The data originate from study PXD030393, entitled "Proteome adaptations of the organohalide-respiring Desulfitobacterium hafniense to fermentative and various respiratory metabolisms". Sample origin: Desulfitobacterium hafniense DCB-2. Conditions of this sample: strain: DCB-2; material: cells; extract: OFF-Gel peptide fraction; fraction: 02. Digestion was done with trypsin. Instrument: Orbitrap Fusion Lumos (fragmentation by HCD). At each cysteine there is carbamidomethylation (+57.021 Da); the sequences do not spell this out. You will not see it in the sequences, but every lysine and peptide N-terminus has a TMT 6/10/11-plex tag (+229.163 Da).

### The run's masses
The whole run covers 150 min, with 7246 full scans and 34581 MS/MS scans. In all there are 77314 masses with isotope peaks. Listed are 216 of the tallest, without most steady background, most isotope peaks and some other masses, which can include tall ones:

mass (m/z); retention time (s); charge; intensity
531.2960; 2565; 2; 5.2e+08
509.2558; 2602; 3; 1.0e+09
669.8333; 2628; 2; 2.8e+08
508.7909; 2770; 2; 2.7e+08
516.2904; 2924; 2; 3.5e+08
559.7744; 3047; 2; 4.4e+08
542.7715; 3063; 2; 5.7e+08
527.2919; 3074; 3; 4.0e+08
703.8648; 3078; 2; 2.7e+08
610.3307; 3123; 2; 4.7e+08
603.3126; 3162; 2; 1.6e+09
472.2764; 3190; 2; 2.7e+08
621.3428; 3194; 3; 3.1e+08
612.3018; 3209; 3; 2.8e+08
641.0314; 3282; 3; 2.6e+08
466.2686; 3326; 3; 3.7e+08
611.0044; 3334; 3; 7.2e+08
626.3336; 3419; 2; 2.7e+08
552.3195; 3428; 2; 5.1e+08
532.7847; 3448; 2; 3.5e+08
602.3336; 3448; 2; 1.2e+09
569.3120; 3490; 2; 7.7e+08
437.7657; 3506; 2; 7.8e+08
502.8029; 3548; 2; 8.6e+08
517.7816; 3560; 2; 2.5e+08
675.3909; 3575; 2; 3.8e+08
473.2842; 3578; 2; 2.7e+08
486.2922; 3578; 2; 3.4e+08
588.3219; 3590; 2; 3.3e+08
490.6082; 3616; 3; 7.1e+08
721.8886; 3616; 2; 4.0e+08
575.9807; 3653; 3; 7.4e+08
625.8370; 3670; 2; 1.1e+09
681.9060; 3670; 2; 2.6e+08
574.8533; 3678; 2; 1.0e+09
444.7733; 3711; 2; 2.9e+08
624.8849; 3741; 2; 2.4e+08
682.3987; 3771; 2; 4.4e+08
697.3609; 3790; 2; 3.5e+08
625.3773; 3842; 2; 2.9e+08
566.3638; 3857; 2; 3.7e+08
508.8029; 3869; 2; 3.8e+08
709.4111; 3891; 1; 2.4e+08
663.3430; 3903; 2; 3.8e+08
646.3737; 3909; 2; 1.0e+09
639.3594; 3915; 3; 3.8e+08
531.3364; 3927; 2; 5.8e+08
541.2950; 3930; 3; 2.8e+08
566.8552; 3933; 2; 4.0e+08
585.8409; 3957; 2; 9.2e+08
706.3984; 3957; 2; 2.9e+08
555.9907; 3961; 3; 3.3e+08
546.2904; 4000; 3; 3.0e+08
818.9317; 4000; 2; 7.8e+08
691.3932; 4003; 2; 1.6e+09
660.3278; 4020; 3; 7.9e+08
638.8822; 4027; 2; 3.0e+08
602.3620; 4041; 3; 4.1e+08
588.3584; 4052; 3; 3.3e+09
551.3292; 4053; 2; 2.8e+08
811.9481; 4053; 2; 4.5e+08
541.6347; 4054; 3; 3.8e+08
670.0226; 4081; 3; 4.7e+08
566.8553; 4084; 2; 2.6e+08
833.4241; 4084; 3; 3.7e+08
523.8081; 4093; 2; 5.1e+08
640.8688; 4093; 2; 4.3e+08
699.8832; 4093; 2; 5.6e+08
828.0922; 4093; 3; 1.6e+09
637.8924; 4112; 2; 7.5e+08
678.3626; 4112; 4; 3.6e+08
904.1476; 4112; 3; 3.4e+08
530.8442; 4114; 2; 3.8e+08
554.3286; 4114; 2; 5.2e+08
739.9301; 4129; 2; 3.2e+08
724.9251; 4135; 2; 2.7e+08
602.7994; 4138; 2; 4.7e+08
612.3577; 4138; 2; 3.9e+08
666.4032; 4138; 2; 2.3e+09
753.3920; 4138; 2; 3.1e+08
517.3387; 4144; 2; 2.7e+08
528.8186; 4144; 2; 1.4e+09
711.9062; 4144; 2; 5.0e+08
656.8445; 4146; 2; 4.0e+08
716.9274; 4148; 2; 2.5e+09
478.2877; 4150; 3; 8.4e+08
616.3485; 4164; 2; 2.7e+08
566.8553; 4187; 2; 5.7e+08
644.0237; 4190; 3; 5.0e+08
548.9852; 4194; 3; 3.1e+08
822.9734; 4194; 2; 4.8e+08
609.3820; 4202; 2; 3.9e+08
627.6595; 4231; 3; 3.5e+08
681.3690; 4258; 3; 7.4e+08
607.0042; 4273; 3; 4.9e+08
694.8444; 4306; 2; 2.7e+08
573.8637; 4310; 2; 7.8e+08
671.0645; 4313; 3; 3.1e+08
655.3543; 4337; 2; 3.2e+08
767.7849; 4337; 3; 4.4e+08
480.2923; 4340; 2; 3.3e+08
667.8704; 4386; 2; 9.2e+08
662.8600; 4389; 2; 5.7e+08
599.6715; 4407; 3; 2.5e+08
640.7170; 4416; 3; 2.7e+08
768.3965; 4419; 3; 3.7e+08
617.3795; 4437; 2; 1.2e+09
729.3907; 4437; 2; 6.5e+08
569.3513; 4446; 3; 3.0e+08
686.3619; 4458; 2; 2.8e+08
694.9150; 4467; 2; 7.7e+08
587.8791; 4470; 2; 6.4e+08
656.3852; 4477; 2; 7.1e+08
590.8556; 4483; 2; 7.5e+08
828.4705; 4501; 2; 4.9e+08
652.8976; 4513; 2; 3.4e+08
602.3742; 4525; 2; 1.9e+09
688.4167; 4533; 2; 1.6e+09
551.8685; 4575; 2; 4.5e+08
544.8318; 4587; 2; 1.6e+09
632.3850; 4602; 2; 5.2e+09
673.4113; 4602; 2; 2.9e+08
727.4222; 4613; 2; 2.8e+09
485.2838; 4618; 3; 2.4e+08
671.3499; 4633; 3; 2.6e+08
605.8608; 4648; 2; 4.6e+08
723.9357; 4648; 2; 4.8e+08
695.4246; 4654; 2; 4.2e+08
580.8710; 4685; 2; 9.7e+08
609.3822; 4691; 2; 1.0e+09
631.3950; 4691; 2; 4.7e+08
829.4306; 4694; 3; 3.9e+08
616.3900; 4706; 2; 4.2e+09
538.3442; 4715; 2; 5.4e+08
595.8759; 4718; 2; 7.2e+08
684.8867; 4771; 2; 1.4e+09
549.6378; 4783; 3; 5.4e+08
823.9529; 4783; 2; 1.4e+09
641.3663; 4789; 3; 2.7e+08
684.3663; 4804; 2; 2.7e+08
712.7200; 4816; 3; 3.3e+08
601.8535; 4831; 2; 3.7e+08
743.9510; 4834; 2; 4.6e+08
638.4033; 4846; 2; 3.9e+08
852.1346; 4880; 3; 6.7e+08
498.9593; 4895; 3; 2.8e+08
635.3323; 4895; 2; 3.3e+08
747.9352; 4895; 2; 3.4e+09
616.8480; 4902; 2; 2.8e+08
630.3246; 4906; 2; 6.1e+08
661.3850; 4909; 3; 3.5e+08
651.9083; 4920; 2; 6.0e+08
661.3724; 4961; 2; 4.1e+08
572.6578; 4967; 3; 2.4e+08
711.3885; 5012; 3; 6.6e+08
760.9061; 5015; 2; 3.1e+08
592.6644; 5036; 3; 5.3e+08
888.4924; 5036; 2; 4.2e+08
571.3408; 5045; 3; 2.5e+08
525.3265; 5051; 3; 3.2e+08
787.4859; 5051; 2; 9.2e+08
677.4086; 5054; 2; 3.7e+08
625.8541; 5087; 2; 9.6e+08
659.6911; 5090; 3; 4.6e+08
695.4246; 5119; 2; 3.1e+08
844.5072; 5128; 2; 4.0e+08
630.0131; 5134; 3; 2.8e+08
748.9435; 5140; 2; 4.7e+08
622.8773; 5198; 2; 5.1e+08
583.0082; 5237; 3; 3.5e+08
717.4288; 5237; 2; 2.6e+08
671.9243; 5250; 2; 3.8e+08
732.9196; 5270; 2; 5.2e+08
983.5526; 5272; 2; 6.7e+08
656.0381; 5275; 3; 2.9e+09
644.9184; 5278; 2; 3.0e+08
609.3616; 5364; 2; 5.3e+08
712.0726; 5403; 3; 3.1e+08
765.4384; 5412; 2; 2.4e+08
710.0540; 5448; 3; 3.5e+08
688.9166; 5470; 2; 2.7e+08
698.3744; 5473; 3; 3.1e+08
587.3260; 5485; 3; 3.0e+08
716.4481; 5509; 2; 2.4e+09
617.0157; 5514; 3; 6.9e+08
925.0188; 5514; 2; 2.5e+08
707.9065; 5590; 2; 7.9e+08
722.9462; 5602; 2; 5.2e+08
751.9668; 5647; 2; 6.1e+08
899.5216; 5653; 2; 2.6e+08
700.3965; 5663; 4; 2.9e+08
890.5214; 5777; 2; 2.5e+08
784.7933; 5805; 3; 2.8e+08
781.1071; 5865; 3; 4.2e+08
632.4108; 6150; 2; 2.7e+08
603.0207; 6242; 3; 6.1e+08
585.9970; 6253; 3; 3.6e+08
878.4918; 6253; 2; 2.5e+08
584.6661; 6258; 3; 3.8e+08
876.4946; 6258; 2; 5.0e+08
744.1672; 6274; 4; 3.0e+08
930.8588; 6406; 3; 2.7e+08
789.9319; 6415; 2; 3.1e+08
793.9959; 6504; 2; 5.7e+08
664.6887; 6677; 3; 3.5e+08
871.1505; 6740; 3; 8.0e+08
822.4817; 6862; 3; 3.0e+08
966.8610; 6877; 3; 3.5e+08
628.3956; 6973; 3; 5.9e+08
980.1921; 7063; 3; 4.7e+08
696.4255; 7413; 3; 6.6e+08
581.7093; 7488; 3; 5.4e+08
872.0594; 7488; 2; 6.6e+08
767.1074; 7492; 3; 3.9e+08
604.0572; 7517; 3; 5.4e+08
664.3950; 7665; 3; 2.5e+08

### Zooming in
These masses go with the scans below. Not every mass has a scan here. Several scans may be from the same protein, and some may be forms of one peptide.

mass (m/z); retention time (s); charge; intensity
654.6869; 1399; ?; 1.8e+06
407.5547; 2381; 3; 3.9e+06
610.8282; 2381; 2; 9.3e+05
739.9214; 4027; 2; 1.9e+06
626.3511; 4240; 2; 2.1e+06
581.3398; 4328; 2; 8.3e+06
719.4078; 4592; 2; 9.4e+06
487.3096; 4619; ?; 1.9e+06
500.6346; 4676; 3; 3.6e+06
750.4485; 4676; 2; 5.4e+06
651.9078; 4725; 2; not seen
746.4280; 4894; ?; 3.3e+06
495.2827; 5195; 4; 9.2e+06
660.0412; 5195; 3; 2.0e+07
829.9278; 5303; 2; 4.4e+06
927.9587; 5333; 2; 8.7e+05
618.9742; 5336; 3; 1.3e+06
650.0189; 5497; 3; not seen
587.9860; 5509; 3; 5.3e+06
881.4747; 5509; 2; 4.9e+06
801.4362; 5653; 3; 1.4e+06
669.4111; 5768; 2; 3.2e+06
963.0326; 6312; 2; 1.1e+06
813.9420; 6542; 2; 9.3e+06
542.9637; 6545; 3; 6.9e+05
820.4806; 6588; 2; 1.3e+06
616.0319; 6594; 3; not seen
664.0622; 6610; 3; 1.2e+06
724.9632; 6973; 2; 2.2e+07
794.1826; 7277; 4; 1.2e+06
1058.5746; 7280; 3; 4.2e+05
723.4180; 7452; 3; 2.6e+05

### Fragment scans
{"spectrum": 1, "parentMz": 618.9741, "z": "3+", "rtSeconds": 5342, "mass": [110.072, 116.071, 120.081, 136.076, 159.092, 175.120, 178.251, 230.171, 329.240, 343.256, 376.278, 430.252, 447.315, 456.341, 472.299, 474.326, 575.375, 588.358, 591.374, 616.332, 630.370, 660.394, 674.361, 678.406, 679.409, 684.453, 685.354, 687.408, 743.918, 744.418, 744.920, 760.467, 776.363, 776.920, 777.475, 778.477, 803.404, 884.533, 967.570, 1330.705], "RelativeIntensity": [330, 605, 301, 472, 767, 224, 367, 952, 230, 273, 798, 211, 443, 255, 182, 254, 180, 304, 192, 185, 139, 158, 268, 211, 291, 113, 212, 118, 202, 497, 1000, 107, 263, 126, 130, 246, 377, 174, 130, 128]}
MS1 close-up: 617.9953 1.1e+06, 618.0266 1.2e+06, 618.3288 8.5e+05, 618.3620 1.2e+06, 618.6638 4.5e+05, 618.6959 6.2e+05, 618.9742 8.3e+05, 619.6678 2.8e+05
Sequence: EAWCYIEGSQNLR
Reliability: 99%
Other contenders: none
What each peak is: 175.120 -> y1 | 674.361 -> y6 | 803.404 -> y7 | 430.252 -> b2 | 616.332 -> b3 | 776.363 -> b4 | 136.076 -> imm(Y) | 159.092 -> imm(W) | 230.171 -> tag ion

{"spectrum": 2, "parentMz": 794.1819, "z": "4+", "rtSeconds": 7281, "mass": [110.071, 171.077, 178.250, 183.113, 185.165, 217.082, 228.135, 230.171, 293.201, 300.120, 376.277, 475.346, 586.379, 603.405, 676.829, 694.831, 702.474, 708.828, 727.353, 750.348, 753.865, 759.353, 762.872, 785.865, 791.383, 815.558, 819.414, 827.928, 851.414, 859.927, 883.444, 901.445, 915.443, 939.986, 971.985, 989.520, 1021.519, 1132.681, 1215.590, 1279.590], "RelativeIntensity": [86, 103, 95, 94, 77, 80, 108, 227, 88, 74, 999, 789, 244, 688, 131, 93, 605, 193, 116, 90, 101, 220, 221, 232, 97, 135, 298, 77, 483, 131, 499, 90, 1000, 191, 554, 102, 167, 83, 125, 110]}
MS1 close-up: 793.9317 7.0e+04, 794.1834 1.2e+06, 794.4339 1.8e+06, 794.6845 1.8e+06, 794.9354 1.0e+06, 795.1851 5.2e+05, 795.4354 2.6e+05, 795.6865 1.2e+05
Sequence: LGM[+15.9949]EDNNM[+15.9949]LHTALQLVTSEIVQVK
Reliability: 99%
Other contenders: none
What each peak is: 376.277 -> y1 | 475.346 -> y2 | 603.405 -> y3 | 702.474 -> y4 | 815.558 -> y5 | 1132.681 -> y8 | 791.383 -> b5 | 1279.590 -> b9 | 708.828 -> b10(2+) | 759.353 -> b11(2+) | 851.414 -> b13(2+) | 915.443 -> b14(2+) | 971.985 -> b15(2+) | 1021.519 -> b16(2+) | 586.379 -> y3-NH3 | 1215.590 -> b9-CH4SO | 750.348 -> b11-H2O(2+) | 785.865 -> b12-H2O(2+) | 217.082 -> internal-SE | 228.135 -> internal-VQ | 110.071 -> imm(H) | 230.171 -> tag ion

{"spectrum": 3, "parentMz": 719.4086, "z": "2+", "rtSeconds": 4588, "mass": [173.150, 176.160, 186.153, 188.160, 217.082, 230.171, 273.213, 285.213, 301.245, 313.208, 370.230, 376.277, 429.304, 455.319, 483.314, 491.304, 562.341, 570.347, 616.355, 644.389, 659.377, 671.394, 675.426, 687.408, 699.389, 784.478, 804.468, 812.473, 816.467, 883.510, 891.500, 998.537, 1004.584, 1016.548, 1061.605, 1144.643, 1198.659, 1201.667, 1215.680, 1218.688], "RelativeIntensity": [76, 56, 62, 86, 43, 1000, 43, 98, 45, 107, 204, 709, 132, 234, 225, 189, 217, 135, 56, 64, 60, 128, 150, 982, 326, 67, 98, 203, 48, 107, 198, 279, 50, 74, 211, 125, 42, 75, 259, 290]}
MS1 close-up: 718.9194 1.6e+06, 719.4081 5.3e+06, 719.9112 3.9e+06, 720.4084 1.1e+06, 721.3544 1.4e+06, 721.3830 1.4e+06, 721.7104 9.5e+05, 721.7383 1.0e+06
Sequence: M[+15.9949]GISELADK
Reliability: 99%
Other contenders: none
What each peak is: 376.277 -> y1 | 491.304 -> y2 | 562.341 -> y3 | 675.426 -> y4 | 804.468 -> y5 | 891.500 -> y6 | 1004.584 -> y7 | 1061.605 -> y8 | 370.230 -> b2-CH4SO | 483.314 -> b3-CH4SO | 570.347 -> b4-CH4SO | 699.389 -> b5-CH4SO | 812.473 -> b6-CH4SO | 883.510 -> b7-CH4SO | 998.537 -> b8-CH4SO | 687.408 -> parent-CH4SO(2+) | 230.171 -> tag ion

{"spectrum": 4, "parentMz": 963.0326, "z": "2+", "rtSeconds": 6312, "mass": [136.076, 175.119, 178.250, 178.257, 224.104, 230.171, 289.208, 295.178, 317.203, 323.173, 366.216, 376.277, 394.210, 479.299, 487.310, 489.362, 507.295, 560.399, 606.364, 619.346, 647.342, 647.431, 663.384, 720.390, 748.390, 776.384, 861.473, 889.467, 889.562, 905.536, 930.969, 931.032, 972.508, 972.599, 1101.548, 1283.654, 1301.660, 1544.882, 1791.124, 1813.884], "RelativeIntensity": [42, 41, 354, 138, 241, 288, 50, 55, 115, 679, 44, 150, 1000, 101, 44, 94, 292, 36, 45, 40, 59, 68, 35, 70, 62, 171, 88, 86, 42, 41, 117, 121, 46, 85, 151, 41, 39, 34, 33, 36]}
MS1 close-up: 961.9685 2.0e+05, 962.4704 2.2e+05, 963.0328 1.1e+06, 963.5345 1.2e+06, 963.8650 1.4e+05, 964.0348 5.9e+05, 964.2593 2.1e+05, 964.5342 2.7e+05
Sequence: SLGCEIM[+15.9949]EISALK
Reliability: 99%
Other contenders: none
What each peak is: 376.277 -> y1 | 489.362 -> y2 | 560.399 -> y3 | 647.431 -> y4 | 889.562 -> y6 | 748.390 -> y11(2+) | 317.203 -> b1 | 487.310 -> b3 | 647.342 -> b4 | 776.384 -> b5 | 889.467 -> b6 | 972.599 -> y7-CH4SO | 972.508 -> b7-CH4SO | 1101.548 -> b8-CH4SO | 1301.660 -> b10-CH4SO | 289.208 -> a1 | 619.346 -> a4 | 861.473 -> a6 | 931.032 -> parent-CH4SO(2+) | 230.171 -> tag ion

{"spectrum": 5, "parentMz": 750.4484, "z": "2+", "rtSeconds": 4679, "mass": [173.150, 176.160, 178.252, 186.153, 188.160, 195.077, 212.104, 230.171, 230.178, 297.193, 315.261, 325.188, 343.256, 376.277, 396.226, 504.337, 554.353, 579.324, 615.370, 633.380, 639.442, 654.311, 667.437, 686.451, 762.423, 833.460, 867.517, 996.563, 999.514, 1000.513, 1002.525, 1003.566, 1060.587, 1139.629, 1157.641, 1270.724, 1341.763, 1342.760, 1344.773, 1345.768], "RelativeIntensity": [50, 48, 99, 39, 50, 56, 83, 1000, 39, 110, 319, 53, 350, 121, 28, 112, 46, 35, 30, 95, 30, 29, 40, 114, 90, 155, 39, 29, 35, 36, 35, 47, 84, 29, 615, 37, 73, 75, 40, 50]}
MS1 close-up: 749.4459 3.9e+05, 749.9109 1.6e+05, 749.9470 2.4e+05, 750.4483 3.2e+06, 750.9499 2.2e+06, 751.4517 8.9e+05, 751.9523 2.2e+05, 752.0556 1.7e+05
Sequence: LPGGIAEEQK
Reliability: 99%
Other contenders: none
What each peak is: 376.277 -> y1 | 504.337 -> y2 | 633.380 -> y3 | 762.423 -> y4 | 833.460 -> y5 | 1003.566 -> y7 | 1060.587 -> y8 | 1157.641 -> y9 | 579.324 -> y9(2+) | 343.256 -> b1 | 554.353 -> b4 | 667.437 -> b5 | 867.517 -> b7 | 996.563 -> b8 | 615.370 -> y3-H2O | 1139.629 -> y9-H2O | 315.261 -> a1 | 639.442 -> a5 | 212.104 -> internal-PGG | 325.188 -> internal-PGGI | 396.226 -> internal-PGGIA | 230.171 -> tag ion

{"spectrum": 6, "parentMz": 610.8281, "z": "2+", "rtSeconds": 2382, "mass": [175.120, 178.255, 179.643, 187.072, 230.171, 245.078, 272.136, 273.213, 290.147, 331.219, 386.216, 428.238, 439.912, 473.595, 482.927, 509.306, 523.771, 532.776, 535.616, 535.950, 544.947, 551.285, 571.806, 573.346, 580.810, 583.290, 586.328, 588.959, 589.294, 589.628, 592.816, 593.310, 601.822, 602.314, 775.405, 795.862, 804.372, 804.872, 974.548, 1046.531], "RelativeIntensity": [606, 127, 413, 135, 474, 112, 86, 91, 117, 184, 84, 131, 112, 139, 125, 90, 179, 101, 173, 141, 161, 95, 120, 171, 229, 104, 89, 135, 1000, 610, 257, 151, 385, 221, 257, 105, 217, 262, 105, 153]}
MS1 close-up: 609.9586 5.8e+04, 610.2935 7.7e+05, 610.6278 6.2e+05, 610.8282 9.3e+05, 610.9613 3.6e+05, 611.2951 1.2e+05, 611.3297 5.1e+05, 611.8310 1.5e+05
Sequence: TIESDRDR
Reliability: 98%
Other contenders: none
What each peak is: 175.120 -> y1 | 290.147 -> y2 | 331.219 -> b1 | 573.346 -> b3 | 775.405 -> b5 | 1046.531 -> b7 | 523.771 -> b7(2+) | 272.136 -> y2-H2O | 428.238 -> y3-H2O | 601.822 -> parent-H2O(2+) | 602.314 -> parent-NH3(2+) | 230.171 -> tag ion

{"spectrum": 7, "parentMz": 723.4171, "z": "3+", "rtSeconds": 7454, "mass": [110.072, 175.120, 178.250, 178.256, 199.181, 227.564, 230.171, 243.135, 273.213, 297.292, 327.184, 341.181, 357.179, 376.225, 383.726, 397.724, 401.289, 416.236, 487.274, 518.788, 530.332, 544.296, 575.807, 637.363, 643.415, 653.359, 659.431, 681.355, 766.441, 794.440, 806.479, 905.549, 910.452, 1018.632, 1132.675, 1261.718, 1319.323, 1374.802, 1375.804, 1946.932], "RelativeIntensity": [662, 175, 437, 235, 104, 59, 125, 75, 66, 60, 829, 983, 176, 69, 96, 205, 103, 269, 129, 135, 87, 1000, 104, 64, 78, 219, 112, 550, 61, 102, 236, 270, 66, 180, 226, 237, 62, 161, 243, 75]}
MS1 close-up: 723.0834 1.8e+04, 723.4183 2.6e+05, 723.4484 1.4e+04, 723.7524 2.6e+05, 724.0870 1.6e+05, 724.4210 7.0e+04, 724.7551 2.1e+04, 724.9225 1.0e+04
Sequence: ADAGHILENIVYLELLR
Reliability: 99%
Other contenders: none
What each peak is: 175.120 -> y1 | 401.289 -> y3 | 530.332 -> y4 | 643.415 -> y5 | 806.479 -> y6 | 905.549 -> y7 | 1018.632 -> y8 | 1132.675 -> y9 | 1261.718 -> y10 | 1374.802 -> y11 | 416.236 -> b2 | 487.274 -> b3 | 544.296 -> b4 | 681.355 -> b5 | 341.181 -> b5(2+) | 794.440 -> b6 | 397.724 -> b6(2+) | 518.788 -> b8(2+) | 575.807 -> b9(2+) | 273.213 -> a1 | 653.359 -> a5 | 766.441 -> a6 | 243.135 -> internal-LE | 357.179 -> internal-LEN | 376.225 -> internal-IVY | 110.072 -> imm(H) | 230.171 -> tag ion | 1375.804 -> y11 M+1

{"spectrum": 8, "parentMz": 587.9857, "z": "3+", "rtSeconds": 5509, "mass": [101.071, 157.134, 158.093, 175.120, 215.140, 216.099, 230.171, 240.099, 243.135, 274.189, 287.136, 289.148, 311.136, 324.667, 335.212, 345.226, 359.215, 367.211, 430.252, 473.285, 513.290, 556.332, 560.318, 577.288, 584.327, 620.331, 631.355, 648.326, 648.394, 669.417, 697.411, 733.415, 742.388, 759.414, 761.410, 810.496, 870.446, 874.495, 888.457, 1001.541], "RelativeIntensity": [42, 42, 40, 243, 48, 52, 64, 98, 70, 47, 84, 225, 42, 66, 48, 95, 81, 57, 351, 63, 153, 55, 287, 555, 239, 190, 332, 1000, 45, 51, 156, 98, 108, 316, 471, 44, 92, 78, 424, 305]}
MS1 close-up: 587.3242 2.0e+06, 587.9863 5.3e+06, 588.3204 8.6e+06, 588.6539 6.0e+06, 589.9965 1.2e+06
Sequence: EAM[+15.9949]AIIEQASQAVR
Reliability: 99%
Other contenders: none
What each peak is: 175.120 -> y1 | 274.189 -> y2 | 345.226 -> y3 | 473.285 -> y4 | 560.318 -> y5 | 631.355 -> y6 | 759.414 -> y7 | 888.457 -> y8 | 1001.541 -> y9 | 359.215 -> b1 | 430.252 -> b2 | 577.288 -> b3 | 648.326 -> b4 | 761.410 -> b5 | 874.495 -> b6 | 158.093 -> y1-NH3 | 742.388 -> y7-NH3 | 870.446 -> y8-H2O | 584.327 -> y11-H2O(2+) | 513.290 -> b3-CH4SO | 697.411 -> b5-CH4SO | 810.496 -> b6-CH4SO | 620.331 -> a4 | 733.415 -> a5 | 215.140 -> internal-IE-CO | 216.099 -> internal-SQ | 243.135 -> internal-IE | 287.136 -> internal-QAS | 101.071 -> imm(Q) | 230.171 -> tag ion

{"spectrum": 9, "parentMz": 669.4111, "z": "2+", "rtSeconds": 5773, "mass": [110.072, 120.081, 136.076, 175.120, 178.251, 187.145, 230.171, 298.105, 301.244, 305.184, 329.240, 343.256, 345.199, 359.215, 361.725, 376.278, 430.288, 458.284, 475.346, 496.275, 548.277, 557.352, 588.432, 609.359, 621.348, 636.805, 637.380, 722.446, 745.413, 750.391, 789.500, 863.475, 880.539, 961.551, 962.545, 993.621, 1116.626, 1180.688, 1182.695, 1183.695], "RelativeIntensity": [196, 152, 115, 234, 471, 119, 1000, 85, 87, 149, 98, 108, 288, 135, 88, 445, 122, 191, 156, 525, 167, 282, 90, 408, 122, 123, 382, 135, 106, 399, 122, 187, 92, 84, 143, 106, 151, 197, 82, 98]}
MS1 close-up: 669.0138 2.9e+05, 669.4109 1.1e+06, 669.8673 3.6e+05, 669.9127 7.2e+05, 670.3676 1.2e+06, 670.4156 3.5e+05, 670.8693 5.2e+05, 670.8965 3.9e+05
Sequence: DLYELVK
Reliability: 99%
Other contenders: none
What each peak is: 376.278 -> y1 | 475.346 -> y2 | 588.432 -> y3 | 880.539 -> y5 | 993.621 -> y6 | 345.199 -> b1 | 458.284 -> b2 | 621.348 -> b3 | 750.391 -> b4 | 863.475 -> b5 | 962.545 -> b6 | 430.288 -> a2 | 136.076 -> imm(Y) | 230.171 -> tag ion

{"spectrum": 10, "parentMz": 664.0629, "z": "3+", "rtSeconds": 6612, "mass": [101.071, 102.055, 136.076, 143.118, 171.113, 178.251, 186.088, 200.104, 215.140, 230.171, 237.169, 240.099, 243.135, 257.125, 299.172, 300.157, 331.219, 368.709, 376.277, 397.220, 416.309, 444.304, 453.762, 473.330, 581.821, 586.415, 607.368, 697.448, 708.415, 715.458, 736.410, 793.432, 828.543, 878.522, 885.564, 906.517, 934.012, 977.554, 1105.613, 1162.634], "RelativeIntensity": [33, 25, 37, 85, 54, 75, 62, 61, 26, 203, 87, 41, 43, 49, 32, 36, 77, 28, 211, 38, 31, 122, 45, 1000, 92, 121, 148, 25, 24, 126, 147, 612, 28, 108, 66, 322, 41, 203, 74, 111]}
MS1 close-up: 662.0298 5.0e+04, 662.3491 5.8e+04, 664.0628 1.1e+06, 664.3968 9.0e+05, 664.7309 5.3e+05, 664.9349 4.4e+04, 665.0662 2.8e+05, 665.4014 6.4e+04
Sequence: TLYEGLAQGLELPK
Reliability: 99%
Other contenders: none
What each peak is: 376.277 -> y1 | 473.330 -> y2 | 237.169 -> y2(2+) | 586.415 -> y3 | 715.458 -> y4 | 828.543 -> y5 | 885.564 -> y6 | 331.219 -> b1 | 444.304 -> b2 | 607.368 -> b3 | 736.410 -> b4 | 793.432 -> b5 | 906.517 -> b6 | 977.554 -> b7 | 1105.613 -> b8 | 1162.634 -> b9 | 697.448 -> y4-H2O | 416.309 -> a2 | 708.415 -> a4 | 878.522 -> a6 | 143.118 -> internal-GL-CO | 171.113 -> internal-GL | 186.088 -> internal-QG | 200.104 -> internal-AQ | 215.140 -> internal-LE-CO | 243.135 -> internal-LE | 257.125 -> internal-AQG | 299.172 -> internal-QGL | 300.157 -> internal-EGL | 101.071 -> imm(Q) | 102.055 -> imm(E) | 136.076 -> imm(Y) | 230.171 -> tag ion

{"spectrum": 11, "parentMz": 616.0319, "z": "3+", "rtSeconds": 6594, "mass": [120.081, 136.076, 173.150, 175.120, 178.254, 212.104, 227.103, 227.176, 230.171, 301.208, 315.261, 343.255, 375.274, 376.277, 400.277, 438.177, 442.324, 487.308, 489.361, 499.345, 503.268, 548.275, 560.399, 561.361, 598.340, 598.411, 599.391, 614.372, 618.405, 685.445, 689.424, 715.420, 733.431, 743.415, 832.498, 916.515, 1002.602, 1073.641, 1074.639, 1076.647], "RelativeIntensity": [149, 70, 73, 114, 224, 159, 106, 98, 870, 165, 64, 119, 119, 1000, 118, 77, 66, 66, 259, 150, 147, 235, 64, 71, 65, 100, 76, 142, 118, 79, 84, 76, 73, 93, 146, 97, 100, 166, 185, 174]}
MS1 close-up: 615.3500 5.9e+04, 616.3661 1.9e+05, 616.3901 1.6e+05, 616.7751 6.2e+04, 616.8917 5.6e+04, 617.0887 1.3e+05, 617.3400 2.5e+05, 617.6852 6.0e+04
Sequence: LAFQPEIEEALK
Reliability: 99%
Other contenders: none
What each peak is: 376.277 -> y1 | 489.361 -> y2 | 560.399 -> y3 | 343.255 -> b1 | 561.361 -> b3 | 689.424 -> b4 | 743.415 -> y11-H2O(2+) | 315.261 -> a1 | 120.081 -> imm(F) | 230.171 -> tag ion

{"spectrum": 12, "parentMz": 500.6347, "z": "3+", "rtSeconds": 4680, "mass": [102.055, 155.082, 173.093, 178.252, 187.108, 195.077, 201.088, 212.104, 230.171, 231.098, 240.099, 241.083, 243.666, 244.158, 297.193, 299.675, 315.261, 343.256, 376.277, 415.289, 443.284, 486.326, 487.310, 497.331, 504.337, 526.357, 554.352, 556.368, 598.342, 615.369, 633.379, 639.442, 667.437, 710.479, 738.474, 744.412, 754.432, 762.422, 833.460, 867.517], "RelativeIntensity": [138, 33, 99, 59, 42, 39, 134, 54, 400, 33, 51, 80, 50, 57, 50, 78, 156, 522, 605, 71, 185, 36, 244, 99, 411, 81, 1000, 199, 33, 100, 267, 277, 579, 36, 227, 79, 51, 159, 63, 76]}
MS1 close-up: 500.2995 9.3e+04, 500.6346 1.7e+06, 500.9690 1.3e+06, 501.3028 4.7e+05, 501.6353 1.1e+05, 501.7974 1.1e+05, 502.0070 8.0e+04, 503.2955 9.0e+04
Same neutral mass as scan 5, in a different charge state and at about the same time. The peaks in common include that scan's b4, b5, b7, y1, y2, y3, y4 and y5.
Sequence: LPGGIAEEQK
Reliability: 99%
Other contenders: none
What each peak is: 376.277 -> y1 | 504.337 -> y2 | 633.379 -> y3 | 762.422 -> y4 | 833.460 -> y5 | 343.256 -> b1 | 497.331 -> b3 | 554.352 -> b4 | 667.437 -> b5 | 738.474 -> b6 | 867.517 -> b7 | 486.326 -> y2-H2O | 487.310 -> y2-NH3 | 244.158 -> y2-NH3(2+) | 615.369 -> y3-H2O | 744.412 -> y4-H2O | 315.261 -> a1 | 526.357 -> a4 | 639.442 -> a5 | 710.479 -> a6 | 155.082 -> internal-PG | 173.093 -> internal-AE-CO | 201.088 -> internal-AE | 212.104 -> internal-PGG | 102.055 -> imm(E) | 230.171 -> tag ion

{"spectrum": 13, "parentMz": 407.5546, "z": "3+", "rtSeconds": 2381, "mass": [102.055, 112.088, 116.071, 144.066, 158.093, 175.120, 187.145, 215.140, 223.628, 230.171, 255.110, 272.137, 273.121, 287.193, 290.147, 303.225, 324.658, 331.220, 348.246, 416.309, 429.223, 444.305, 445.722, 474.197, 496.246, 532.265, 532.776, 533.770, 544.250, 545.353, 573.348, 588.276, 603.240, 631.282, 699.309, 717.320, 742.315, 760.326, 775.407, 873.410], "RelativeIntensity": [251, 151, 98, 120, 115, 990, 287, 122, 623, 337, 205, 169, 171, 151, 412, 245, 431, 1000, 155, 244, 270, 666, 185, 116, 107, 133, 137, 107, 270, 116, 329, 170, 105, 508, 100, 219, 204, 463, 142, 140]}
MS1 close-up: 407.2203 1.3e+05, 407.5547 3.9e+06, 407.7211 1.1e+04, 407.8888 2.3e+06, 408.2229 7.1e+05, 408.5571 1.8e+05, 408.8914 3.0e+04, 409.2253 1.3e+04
Same neutral mass as scan 6, at another charge and at about the same time. Recurring here: scan 6's b1, b3, b5, y1 and y2.
Sequence: TIESDRDR
Reliability: 99%
Other contenders: none
What each peak is: 175.120 -> y1 | 290.147 -> y2 | 223.628 -> y3(2+) | 324.658 -> y5(2+) | 445.722 -> y7(2+) | 331.220 -> b1 | 444.305 -> b2 | 573.348 -> b3 | 775.407 -> b5 | 158.093 -> y1-NH3 | 272.137 -> y2-H2O | 273.121 -> y2-NH3 | 429.223 -> y3-NH3 | 544.250 -> y4-NH3 | 631.282 -> y5-NH3 | 760.326 -> y6-NH3 | 873.410 -> y7-NH3 | 303.225 -> a1 | 416.309 -> a2 | 545.353 -> a3 | 474.197 -> internal-SDRD | 102.055 -> imm(E) | 112.088 -> imm(R-NH3) | 230.171 -> tag ion

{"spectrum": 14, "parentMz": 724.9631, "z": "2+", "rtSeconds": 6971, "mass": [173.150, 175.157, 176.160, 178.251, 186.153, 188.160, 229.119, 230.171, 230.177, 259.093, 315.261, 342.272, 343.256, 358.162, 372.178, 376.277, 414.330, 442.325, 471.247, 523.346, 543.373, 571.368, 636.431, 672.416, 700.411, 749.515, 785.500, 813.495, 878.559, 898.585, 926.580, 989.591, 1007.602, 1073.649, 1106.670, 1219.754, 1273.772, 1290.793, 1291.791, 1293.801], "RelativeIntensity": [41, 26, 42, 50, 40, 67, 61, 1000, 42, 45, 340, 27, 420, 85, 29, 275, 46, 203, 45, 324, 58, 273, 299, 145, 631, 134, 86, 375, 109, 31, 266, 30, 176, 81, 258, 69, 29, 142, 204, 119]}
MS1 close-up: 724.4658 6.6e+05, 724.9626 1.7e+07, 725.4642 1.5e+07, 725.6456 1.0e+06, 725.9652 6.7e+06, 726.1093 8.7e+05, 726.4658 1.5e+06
Sequence: IVEEILFK
Reliability: 99%
Other contenders: none
What each peak is: 376.277 -> y1 | 523.346 -> y2 | 636.431 -> y3 | 749.515 -> y4 | 878.559 -> y5 | 1007.602 -> y6 | 1106.670 -> y7 | 343.256 -> b1 | 442.325 -> b2 | 571.368 -> b3 | 700.411 -> b4 | 813.495 -> b5 | 926.580 -> b6 | 1073.649 -> b7 | 989.591 -> y6-H2O | 315.261 -> a1 | 414.330 -> a2 | 543.373 -> a3 | 672.416 -> a4 | 785.500 -> a5 | 898.585 -> a6 | 229.119 -> internal-VE | 259.093 -> internal-EE | 358.162 -> internal-VEE | 372.178 -> internal-EEI | 471.247 -> internal-VEEI | 230.171 -> tag ion

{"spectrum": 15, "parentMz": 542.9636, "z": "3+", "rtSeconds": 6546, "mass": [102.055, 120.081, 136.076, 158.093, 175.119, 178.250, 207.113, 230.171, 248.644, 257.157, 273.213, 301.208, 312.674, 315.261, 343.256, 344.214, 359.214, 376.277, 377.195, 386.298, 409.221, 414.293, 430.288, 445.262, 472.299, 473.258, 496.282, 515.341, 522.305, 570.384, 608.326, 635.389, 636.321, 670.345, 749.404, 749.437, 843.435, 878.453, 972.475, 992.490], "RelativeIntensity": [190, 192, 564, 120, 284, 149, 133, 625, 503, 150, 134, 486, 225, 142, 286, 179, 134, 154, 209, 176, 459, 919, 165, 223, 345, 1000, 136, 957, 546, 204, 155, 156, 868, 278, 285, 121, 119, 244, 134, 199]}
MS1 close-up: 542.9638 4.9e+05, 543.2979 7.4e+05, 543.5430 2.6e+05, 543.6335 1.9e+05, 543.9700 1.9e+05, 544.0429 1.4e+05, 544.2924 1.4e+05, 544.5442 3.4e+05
Sequence: NEYLENLISFR
Reliability: 99%
Other contenders: none
What each peak is: 175.119 -> y1 | 409.221 -> y3 | 522.305 -> y4 | 635.389 -> y5 | 749.437 -> y6 | 496.282 -> y8(2+) | 344.214 -> b1 | 473.258 -> b2 | 636.321 -> b3 | 749.404 -> b4 | 878.453 -> b5 | 992.490 -> b6 | 158.093 -> y1-NH3 | 445.262 -> a2 | 608.326 -> a3 | 102.055 -> imm(E) | 120.081 -> imm(F) | 136.076 -> imm(Y) | 230.171 -> tag ion

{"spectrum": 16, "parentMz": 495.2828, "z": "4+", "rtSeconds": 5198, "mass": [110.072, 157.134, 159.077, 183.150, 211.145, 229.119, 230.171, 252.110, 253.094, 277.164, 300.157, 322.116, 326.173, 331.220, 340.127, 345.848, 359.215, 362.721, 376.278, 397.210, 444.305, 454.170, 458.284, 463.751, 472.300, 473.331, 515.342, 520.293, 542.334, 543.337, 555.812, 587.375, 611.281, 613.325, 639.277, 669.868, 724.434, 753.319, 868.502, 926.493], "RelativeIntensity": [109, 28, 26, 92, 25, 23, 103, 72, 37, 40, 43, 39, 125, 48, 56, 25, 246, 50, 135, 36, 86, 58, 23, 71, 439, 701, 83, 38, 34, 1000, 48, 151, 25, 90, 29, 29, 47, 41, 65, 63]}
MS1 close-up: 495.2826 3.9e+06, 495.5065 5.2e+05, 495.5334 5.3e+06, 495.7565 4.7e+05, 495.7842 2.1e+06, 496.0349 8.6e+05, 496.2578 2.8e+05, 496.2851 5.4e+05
Sequence: ELAPLDAISDHNPK
Reliability: 99%
Other contenders: none
What each peak is: 376.278 -> y1 | 473.331 -> y2 | 587.375 -> y3 | 724.434 -> y4 | 362.721 -> y4(2+) | 926.493 -> y6 | 463.751 -> y6(2+) | 520.293 -> y7(2+) | 555.812 -> y8(2+) | 613.325 -> y9(2+) | 669.868 -> y10(2+) | 359.215 -> b1 | 472.300 -> b2 | 543.337 -> b3 | 868.502 -> b6 | 331.220 -> a1 | 444.305 -> a2 | 515.342 -> a3 | 183.150 -> internal-PL-CO | 211.145 -> internal-PL | 229.119 -> internal-LD | 252.110 -> internal-HN | 253.094 -> internal-DH | 300.157 -> internal-LDA | 322.116 -> internal-SDH-H2O | 326.173 -> internal-PLD | 340.127 -> internal-SDH | 397.210 -> internal-APLD | 454.170 -> internal-SDHN | 110.072 -> imm(H) | 230.171 -> tag ion

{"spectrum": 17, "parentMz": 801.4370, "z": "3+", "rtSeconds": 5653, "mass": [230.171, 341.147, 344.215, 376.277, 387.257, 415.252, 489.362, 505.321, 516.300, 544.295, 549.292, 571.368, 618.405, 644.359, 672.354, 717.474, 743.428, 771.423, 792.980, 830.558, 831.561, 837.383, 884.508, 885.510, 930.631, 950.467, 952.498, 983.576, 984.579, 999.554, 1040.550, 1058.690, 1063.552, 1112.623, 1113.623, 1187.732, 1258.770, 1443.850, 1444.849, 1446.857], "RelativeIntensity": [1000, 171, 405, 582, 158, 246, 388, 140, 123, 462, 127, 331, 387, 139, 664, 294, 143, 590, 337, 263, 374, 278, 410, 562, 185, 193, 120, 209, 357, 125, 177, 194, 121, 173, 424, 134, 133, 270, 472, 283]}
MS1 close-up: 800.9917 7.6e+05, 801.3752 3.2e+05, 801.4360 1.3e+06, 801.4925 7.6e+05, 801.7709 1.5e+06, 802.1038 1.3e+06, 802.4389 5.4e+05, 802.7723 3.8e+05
Sequence: TM[+15.9949]ACQLLLPDQPGNLEK
Reliability: 90%
Other contenders: none
What each peak is: 376.277 -> y1 | 505.321 -> y2 | 618.405 -> y3 | 549.292 -> b3 | 837.383 -> b5 | 950.467 -> b6 | 1063.552 -> b7 | 999.554 -> b7-CH4SO | 230.171 -> tag ion
Looks chimeric with: NAEQVIVELK (2+, m/z 800.99): 415.252 -> b2 | 489.362 -> y2 | 544.295 -> b3 | 672.354 -> b4 | 717.474 -> y4 | 771.423 -> b5 | 830.558 -> y5 | 884.508 -> b6 | 983.576 -> b7 | 1112.623 -> b8

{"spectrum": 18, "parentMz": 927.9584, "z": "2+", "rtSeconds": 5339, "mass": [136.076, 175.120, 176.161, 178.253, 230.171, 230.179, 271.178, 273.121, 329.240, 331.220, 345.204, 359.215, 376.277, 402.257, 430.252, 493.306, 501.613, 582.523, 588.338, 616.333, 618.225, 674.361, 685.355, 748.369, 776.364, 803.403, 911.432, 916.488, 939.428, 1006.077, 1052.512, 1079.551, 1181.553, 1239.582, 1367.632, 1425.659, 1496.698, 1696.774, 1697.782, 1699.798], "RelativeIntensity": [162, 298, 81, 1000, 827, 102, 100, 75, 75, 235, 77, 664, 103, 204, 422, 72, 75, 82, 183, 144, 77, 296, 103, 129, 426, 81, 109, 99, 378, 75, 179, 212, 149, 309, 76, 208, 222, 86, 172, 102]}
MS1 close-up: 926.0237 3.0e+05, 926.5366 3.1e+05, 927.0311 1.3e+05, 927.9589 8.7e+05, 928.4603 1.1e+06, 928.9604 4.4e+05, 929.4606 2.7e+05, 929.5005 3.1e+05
The same neutral mass as scan 1, at another charge and at about the same time. The peaks in common include scan 1's b2, b3, b4, y1, y6 and y7.
Sequence: EAWCYIEGSQNLR
Reliability: 99%
Other contenders: none
What each peak is: 175.120 -> y1 | 674.361 -> y6 | 803.403 -> y7 | 916.488 -> y8 | 1079.551 -> y9 | 1239.582 -> y10 | 1425.659 -> y11 | 1496.698 -> y12 | 359.215 -> b1 | 430.252 -> b2 | 616.333 -> b3 | 776.364 -> b4 | 939.428 -> b5 | 1052.512 -> b6 | 1181.553 -> b7 | 271.178 -> y2-NH3 | 331.220 -> a1 | 402.257 -> a2 | 588.338 -> a3 | 748.369 -> a4 | 911.432 -> a5 | 273.121 -> internal-GSQ | 136.076 -> imm(Y) | 230.171 -> tag ion

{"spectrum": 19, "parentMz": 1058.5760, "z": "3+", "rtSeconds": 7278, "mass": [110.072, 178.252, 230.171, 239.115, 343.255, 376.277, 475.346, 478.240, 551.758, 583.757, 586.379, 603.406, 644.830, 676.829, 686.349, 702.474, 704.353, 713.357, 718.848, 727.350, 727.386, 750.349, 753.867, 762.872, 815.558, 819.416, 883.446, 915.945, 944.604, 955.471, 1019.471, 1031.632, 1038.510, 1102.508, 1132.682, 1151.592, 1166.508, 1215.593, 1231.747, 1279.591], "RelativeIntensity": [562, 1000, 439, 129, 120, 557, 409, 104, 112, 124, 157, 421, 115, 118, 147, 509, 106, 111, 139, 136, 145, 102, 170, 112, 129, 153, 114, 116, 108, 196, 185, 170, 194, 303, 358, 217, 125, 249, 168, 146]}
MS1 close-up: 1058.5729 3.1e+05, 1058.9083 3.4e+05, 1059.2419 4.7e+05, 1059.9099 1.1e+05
Same neutral mass as scan 2, at another charge and at about the same time. The peaks in common include that scan's b9, y1, y2, y3, y4, y5 and y8.
Sequence: LGM[+15.9949]EDNNM[+15.9949]LHTALQLVTSEIVQVK
Reliability: 99%
Other contenders: none
What each peak is: 376.277 -> y1 | 475.346 -> y2 | 603.406 -> y3 | 702.474 -> y4 | 815.558 -> y5 | 944.604 -> y6 | 1031.632 -> y7 | 1132.682 -> y8 | 1231.747 -> y9 | 343.255 -> b1 | 1019.471 -> b7 | 1166.508 -> b8 | 1279.591 -> b9 | 586.379 -> y3-NH3 | 727.386 -> b5-CH4SO | 955.471 -> b7-CH4SO | 1102.508 -> b8-CH4SO | 1215.593 -> b9-CH4SO | 750.349 -> b11-H2O(2+) | 239.115 -> internal-HT | 110.072 -> imm(H) | 230.171 -> tag ion

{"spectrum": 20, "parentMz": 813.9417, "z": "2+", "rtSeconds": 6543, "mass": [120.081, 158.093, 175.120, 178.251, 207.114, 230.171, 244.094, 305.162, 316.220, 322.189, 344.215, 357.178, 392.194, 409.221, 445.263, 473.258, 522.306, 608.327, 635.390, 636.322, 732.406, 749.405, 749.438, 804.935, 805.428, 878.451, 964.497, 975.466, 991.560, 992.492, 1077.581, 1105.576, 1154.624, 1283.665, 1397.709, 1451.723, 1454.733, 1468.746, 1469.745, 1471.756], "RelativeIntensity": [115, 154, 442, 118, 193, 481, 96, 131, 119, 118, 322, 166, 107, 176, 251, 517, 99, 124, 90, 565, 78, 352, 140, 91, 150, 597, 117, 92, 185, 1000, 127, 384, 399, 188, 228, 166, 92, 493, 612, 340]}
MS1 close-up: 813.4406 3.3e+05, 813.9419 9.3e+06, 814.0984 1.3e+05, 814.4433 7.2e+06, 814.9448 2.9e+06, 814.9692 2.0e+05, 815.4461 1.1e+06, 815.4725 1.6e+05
The same neutral mass as scan 15, at another charge and at about the same time. The peaks in common include scan 15's b4, b5, b6, y1, y3, y4, y5 and y6.
Sequence: NEYLENLISFR
Reliability: 99%
Other contenders: none
What each peak is: 175.120 -> y1 | 322.189 -> y2 | 409.221 -> y3 | 522.306 -> y4 | 635.390 -> y5 | 749.438 -> y6 | 991.560 -> y8 | 1154.624 -> y9 | 1283.665 -> y10 | 344.215 -> b1 | 473.258 -> b2 | 636.322 -> b3 | 749.405 -> b4 | 878.451 -> b5 | 992.492 -> b6 | 1105.576 -> b7 | 158.093 -> y1-NH3 | 305.162 -> y2-NH3 | 392.194 -> y3-NH3 | 732.406 -> y6-NH3 | 975.466 -> b6-NH3 | 316.220 -> a1 | 445.263 -> a2 | 608.327 -> a3 | 964.497 -> a6 | 1077.581 -> a7 | 804.935 -> parent-H2O(2+) | 805.428 -> parent-NH3(2+) | 244.094 -> internal-EN | 357.178 -> internal-LEN | 120.081 -> imm(F) | 230.171 -> tag ion

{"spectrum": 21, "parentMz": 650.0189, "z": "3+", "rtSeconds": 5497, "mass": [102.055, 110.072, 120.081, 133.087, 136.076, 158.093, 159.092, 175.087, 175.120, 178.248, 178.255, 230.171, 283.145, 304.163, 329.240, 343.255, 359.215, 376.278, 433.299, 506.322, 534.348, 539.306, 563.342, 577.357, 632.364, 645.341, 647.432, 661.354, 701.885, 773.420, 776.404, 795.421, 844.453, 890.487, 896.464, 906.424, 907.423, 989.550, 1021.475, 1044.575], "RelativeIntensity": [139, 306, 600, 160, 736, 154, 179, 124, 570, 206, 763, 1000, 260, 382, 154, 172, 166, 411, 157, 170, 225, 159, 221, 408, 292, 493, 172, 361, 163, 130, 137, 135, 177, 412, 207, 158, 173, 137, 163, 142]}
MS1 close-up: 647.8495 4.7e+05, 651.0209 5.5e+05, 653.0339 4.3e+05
Sequence: EYRPESIANLLEER
Reliability: 99%
Other contenders: none
What each peak is: 175.120 -> y1 | 304.163 -> y2 | 773.420 -> y6 | 844.453 -> y7 | 1044.575 -> y9 | 795.421 -> y13(2+) | 359.215 -> b1 | 645.341 -> b9(2+) | 701.885 -> b10(2+) | 158.093 -> y1-NH3 | 661.354 -> b3-NH3 | 102.055 -> imm(E) | 136.076 -> imm(Y) | 230.171 -> tag ion

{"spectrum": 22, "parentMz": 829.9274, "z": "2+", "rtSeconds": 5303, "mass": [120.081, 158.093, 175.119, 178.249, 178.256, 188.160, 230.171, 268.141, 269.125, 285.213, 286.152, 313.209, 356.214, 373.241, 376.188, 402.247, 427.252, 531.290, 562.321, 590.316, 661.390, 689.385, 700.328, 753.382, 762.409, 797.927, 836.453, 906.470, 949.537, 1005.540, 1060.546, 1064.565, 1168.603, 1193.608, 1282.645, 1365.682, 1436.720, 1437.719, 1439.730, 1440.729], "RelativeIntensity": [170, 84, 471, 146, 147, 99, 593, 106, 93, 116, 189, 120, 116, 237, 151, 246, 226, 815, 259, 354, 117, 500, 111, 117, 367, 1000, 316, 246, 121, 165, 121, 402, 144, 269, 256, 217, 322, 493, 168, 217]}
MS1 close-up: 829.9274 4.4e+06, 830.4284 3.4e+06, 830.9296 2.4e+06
Sequence: M[+15.9949]NYVFLDEVQR
Reliability: 99%
Other contenders: none
What each peak is: 175.119 -> y1 | 402.247 -> y3 | 531.290 -> y4 | 906.470 -> y7 | 1005.540 -> y8 | 1168.603 -> y9 | 1282.645 -> y10 | 753.382 -> b4 | 158.093 -> y1-NH3 | 286.152 -> y2-NH3 | 427.252 -> b2-CH4SO | 590.316 -> b3-CH4SO | 689.385 -> b4-CH4SO | 836.453 -> b5-CH4SO | 949.537 -> b6-CH4SO | 1064.565 -> b7-CH4SO | 1193.608 -> b8-CH4SO | 797.927 -> parent-CH4SO(2+) | 376.188 -> internal-FLD | 120.081 -> imm(F) | 230.171 -> tag ion

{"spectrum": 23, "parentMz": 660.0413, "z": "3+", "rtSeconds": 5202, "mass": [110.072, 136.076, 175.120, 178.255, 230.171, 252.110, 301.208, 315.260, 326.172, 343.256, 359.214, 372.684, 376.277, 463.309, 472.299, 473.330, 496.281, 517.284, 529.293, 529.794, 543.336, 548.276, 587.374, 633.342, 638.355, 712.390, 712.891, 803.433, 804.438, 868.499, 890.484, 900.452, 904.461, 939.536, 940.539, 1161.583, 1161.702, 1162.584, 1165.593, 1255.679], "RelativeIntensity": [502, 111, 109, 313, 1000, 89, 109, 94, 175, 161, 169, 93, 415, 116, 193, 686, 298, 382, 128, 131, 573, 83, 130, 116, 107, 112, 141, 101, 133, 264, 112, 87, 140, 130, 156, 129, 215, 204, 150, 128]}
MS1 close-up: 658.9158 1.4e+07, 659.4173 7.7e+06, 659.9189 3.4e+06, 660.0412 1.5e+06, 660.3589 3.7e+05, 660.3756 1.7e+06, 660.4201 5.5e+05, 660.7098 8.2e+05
Same neutral mass as scan 16, in a different charge state and at about the same time. Recurring here: that scan's b1, b2, b3, b6, y1, y2 and y3.
Sequence: ELAPLDAISDHNPK
Reliability: 99%
Other contenders: none
What each peak is: 376.277 -> y1 | 473.330 -> y2 | 587.374 -> y3 | 359.214 -> b1 | 472.299 -> b2 | 543.336 -> b3 | 868.499 -> b6 | 939.536 -> b7 | 326.172 -> internal-PLD | 110.072 -> imm(H) | 230.171 -> tag ion

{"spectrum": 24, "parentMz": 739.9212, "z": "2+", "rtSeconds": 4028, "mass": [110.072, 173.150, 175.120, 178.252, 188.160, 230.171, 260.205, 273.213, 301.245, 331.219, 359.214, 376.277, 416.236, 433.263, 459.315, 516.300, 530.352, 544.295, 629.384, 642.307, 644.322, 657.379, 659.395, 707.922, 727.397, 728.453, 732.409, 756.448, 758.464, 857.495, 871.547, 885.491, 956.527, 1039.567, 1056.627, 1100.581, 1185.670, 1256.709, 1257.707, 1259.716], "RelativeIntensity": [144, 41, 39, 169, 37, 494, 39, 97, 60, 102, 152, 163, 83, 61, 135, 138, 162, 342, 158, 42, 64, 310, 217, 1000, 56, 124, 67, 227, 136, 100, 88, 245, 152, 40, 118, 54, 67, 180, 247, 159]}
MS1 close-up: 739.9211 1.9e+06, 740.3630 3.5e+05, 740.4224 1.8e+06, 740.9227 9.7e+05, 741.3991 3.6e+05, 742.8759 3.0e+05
Sequence: EGQLVEAM[+15.9949]K
Reliability: 99%
Other contenders: none
What each peak is: 376.277 -> y1 | 359.214 -> b1 | 416.236 -> b2 | 544.295 -> b3 | 657.379 -> b4 | 756.448 -> b5 | 885.491 -> b6 | 956.527 -> b7 | 459.315 -> y2-CH4SO | 530.352 -> y3-CH4SO | 659.395 -> y4-CH4SO | 758.464 -> y5-CH4SO | 871.547 -> y6-CH4SO | 1056.627 -> y8-CH4SO | 1039.567 -> b8-CH4SO | 331.219 -> a1 | 516.300 -> a3 | 629.384 -> a4 | 728.453 -> a5 | 857.495 -> a6 | 707.922 -> parent-CH4SO(2+) | 230.171 -> tag ion

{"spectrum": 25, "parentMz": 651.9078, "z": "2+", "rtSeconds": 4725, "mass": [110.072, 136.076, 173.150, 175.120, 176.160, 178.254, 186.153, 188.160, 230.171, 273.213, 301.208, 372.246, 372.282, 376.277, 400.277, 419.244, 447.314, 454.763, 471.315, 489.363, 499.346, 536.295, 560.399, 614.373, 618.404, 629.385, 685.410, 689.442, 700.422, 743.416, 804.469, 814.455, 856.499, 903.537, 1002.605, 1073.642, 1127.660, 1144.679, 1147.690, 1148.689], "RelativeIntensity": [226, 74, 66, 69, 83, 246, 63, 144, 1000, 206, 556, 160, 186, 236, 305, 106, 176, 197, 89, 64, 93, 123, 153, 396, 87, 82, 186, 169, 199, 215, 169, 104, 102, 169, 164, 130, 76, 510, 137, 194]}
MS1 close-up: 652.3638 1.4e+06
Sequence: no reliable match

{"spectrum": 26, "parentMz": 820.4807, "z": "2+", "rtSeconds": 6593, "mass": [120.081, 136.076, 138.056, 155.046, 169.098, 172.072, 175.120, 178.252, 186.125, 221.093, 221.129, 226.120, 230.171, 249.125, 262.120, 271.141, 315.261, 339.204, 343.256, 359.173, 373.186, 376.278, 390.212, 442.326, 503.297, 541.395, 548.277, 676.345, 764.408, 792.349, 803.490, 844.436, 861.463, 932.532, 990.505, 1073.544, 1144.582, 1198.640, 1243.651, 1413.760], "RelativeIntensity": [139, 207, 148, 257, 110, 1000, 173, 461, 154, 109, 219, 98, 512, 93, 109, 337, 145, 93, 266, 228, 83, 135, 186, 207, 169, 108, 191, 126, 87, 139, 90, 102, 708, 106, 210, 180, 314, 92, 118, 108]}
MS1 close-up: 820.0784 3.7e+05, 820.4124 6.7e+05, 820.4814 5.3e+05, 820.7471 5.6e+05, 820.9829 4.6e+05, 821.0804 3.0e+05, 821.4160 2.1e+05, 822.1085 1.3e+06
Sequence: LVVFDEAFNK
Reliability: 99%
Other contenders: none
What each peak is: 376.278 -> y1 | 1198.640 -> y8 | 343.256 -> b1 | 442.326 -> b2 | 541.395 -> b3 | 803.490 -> b5 | 932.532 -> b6 | 315.261 -> a1 | 120.081 -> imm(F) | 230.171 -> tag ion

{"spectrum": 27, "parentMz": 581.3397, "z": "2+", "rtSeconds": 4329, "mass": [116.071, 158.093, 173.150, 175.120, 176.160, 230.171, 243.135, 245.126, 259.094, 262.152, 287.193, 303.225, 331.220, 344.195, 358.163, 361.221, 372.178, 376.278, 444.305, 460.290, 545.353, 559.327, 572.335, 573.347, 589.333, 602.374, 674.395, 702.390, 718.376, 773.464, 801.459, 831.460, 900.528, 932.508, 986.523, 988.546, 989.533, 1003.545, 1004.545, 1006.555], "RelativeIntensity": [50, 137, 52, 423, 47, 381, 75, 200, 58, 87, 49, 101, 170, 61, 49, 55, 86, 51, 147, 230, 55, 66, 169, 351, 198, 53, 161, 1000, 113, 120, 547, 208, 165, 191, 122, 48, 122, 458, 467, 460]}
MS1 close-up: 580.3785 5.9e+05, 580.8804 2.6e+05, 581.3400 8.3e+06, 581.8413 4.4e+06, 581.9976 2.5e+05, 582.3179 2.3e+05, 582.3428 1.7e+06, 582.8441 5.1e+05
Sequence: TLEEVVSR
Reliability: 99%
Other contenders: none
What each peak is: 175.120 -> y1 | 262.152 -> y2 | 361.221 -> y3 | 460.290 -> y4 | 589.333 -> y5 | 718.376 -> y6 | 831.460 -> y7 | 331.220 -> b1 | 444.305 -> b2 | 573.347 -> b3 | 702.390 -> b4 | 801.459 -> b5 | 900.528 -> b6 | 158.093 -> y1-NH3 | 245.126 -> y2-NH3 | 344.195 -> y3-NH3 | 303.225 -> a1 | 545.353 -> a3 | 674.395 -> a4 | 773.464 -> a5 | 572.335 -> parent-H2O(2+) | 243.135 -> internal-LE | 259.094 -> internal-EE | 358.163 -> internal-EEV | 372.178 -> internal-LEE | 230.171 -> tag ion

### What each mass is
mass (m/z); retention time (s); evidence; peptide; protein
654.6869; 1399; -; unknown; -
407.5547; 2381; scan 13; TIESDRDR; Ferrous iron transport protein B (B8FQ16)
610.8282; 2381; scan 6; TIESDRDR; Ferrous iron transport protein B (B8FQ16)
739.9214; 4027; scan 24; EGQLVEAM[+15.9949]K; Chromosome segregation ATPase-like protein (B8FVU9)
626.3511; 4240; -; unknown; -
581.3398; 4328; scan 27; TLEEVVSR; Ferrous iron transport protein B (B8FQ16)
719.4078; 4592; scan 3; M[+15.9949]GISELADK; Ferrous iron transport protein B (B8FQ16)
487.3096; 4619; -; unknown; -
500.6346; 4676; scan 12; LPGGIAEEQK; Ferrous iron transport protein B (B8FQ16)
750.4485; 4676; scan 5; LPGGIAEEQK; Ferrous iron transport protein B (B8FQ16)
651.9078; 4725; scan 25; unknown; -
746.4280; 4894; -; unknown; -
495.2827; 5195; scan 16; ELAPLDAISDHNPK; ATPase (B8FVQ3)
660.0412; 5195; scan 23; ELAPLDAISDHNPK; ATPase (B8FVQ3)
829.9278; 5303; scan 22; M[+15.9949]NYVFLDEVQR; ATPase (B8FVQ3)
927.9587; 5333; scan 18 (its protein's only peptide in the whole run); EAWCYIEGSQNLR; GIY-YIG nuclease family protein (B8FZS4) (rests on one peptide)
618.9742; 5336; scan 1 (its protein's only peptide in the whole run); EAWCYIEGSQNLR; GIY-YIG nuclease family protein (B8FZS4) (rests on one peptide)
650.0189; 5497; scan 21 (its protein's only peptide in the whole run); EYRPESIANLLEER; Uncharacterized protein (B8G1I2) (rests on one peptide)
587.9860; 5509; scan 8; EAM[+15.9949]AIIEQASQAVR; Metal dependent phosphohydrolase (B8G020)
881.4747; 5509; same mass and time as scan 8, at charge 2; EAM[+15.9949]AIIEQASQAVR; Metal dependent phosphohydrolase (B8G020)
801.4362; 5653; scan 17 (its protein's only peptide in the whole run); TM[+15.9949]ACQLLLPDQPGNLEK; threonine ammonia-lyase (B8FZR5) (rests on one peptide)
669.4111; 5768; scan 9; DLYELVK; ATPase (B8FVQ3)
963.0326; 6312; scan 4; SLGCEIM[+15.9949]EISALK; Ferrous iron transport protein B (B8FQ16)
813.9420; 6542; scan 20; NEYLENLISFR; ATPase (B8FVQ3)
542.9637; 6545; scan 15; NEYLENLISFR; ATPase (B8FVQ3)
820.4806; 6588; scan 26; LVVFDEAFNK; Chromosome segregation ATPase-like protein (B8FVU9)
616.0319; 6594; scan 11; LAFQPEIEEALK; Ferrous iron transport protein B (B8FQ16)
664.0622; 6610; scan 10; TLYEGLAQGLELPK; Chromosome segregation ATPase-like protein (B8FVU9)
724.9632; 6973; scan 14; IVEEILFK; Metal dependent phosphohydrolase (B8G020)
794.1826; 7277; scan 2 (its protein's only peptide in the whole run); LGM[+15.9949]EDNNM[+15.9949]LHTALQLVTSEIVQVK; Transcriptional regulator, CarD family (B8G1G8) (rests on one peptide)
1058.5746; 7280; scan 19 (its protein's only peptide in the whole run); LGM[+15.9949]EDNNM[+15.9949]LHTALQLVTSEIVQVK; Transcriptional regulator, CarD family (B8G1G8) (rests on one peptide)
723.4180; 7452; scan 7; ADAGHILENIVYLELLR; ATPase (B8FVQ3)

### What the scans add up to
- Scans 3, 4, 5, 6, 11, 12, 13 and 27: 6 peptides of Ferrous iron transport protein B (Dhaf_3459, B8FQ16). These scans cover residues 65-72, 134-146, 148-156, 171-182, 188-197 and 410-417 of its 715 residues.
- Scans 7, 9, 15, 16, 20, 22 and 23: 5 peptides of ATPase (Dhaf_4450, B8FVQ3). These scans cover residues 5-15, 70-76, 84-94, 297-313 and 358-371 of its 398 residues.
- Scans 8 and 14: 2 peptides of Metal dependent phosphohydrolase (Dhaf_3058, B8G020). These scans cover residues 73-86 and 103-110 of its 352 residues.
- Scans 10, 24 and 26: 3 peptides of Chromosome segregation ATPase-like protein (Dhaf_0670, B8FVU9). These scans cover residues 676-689, 727-735 and 1030-1039 of its 1159 residues.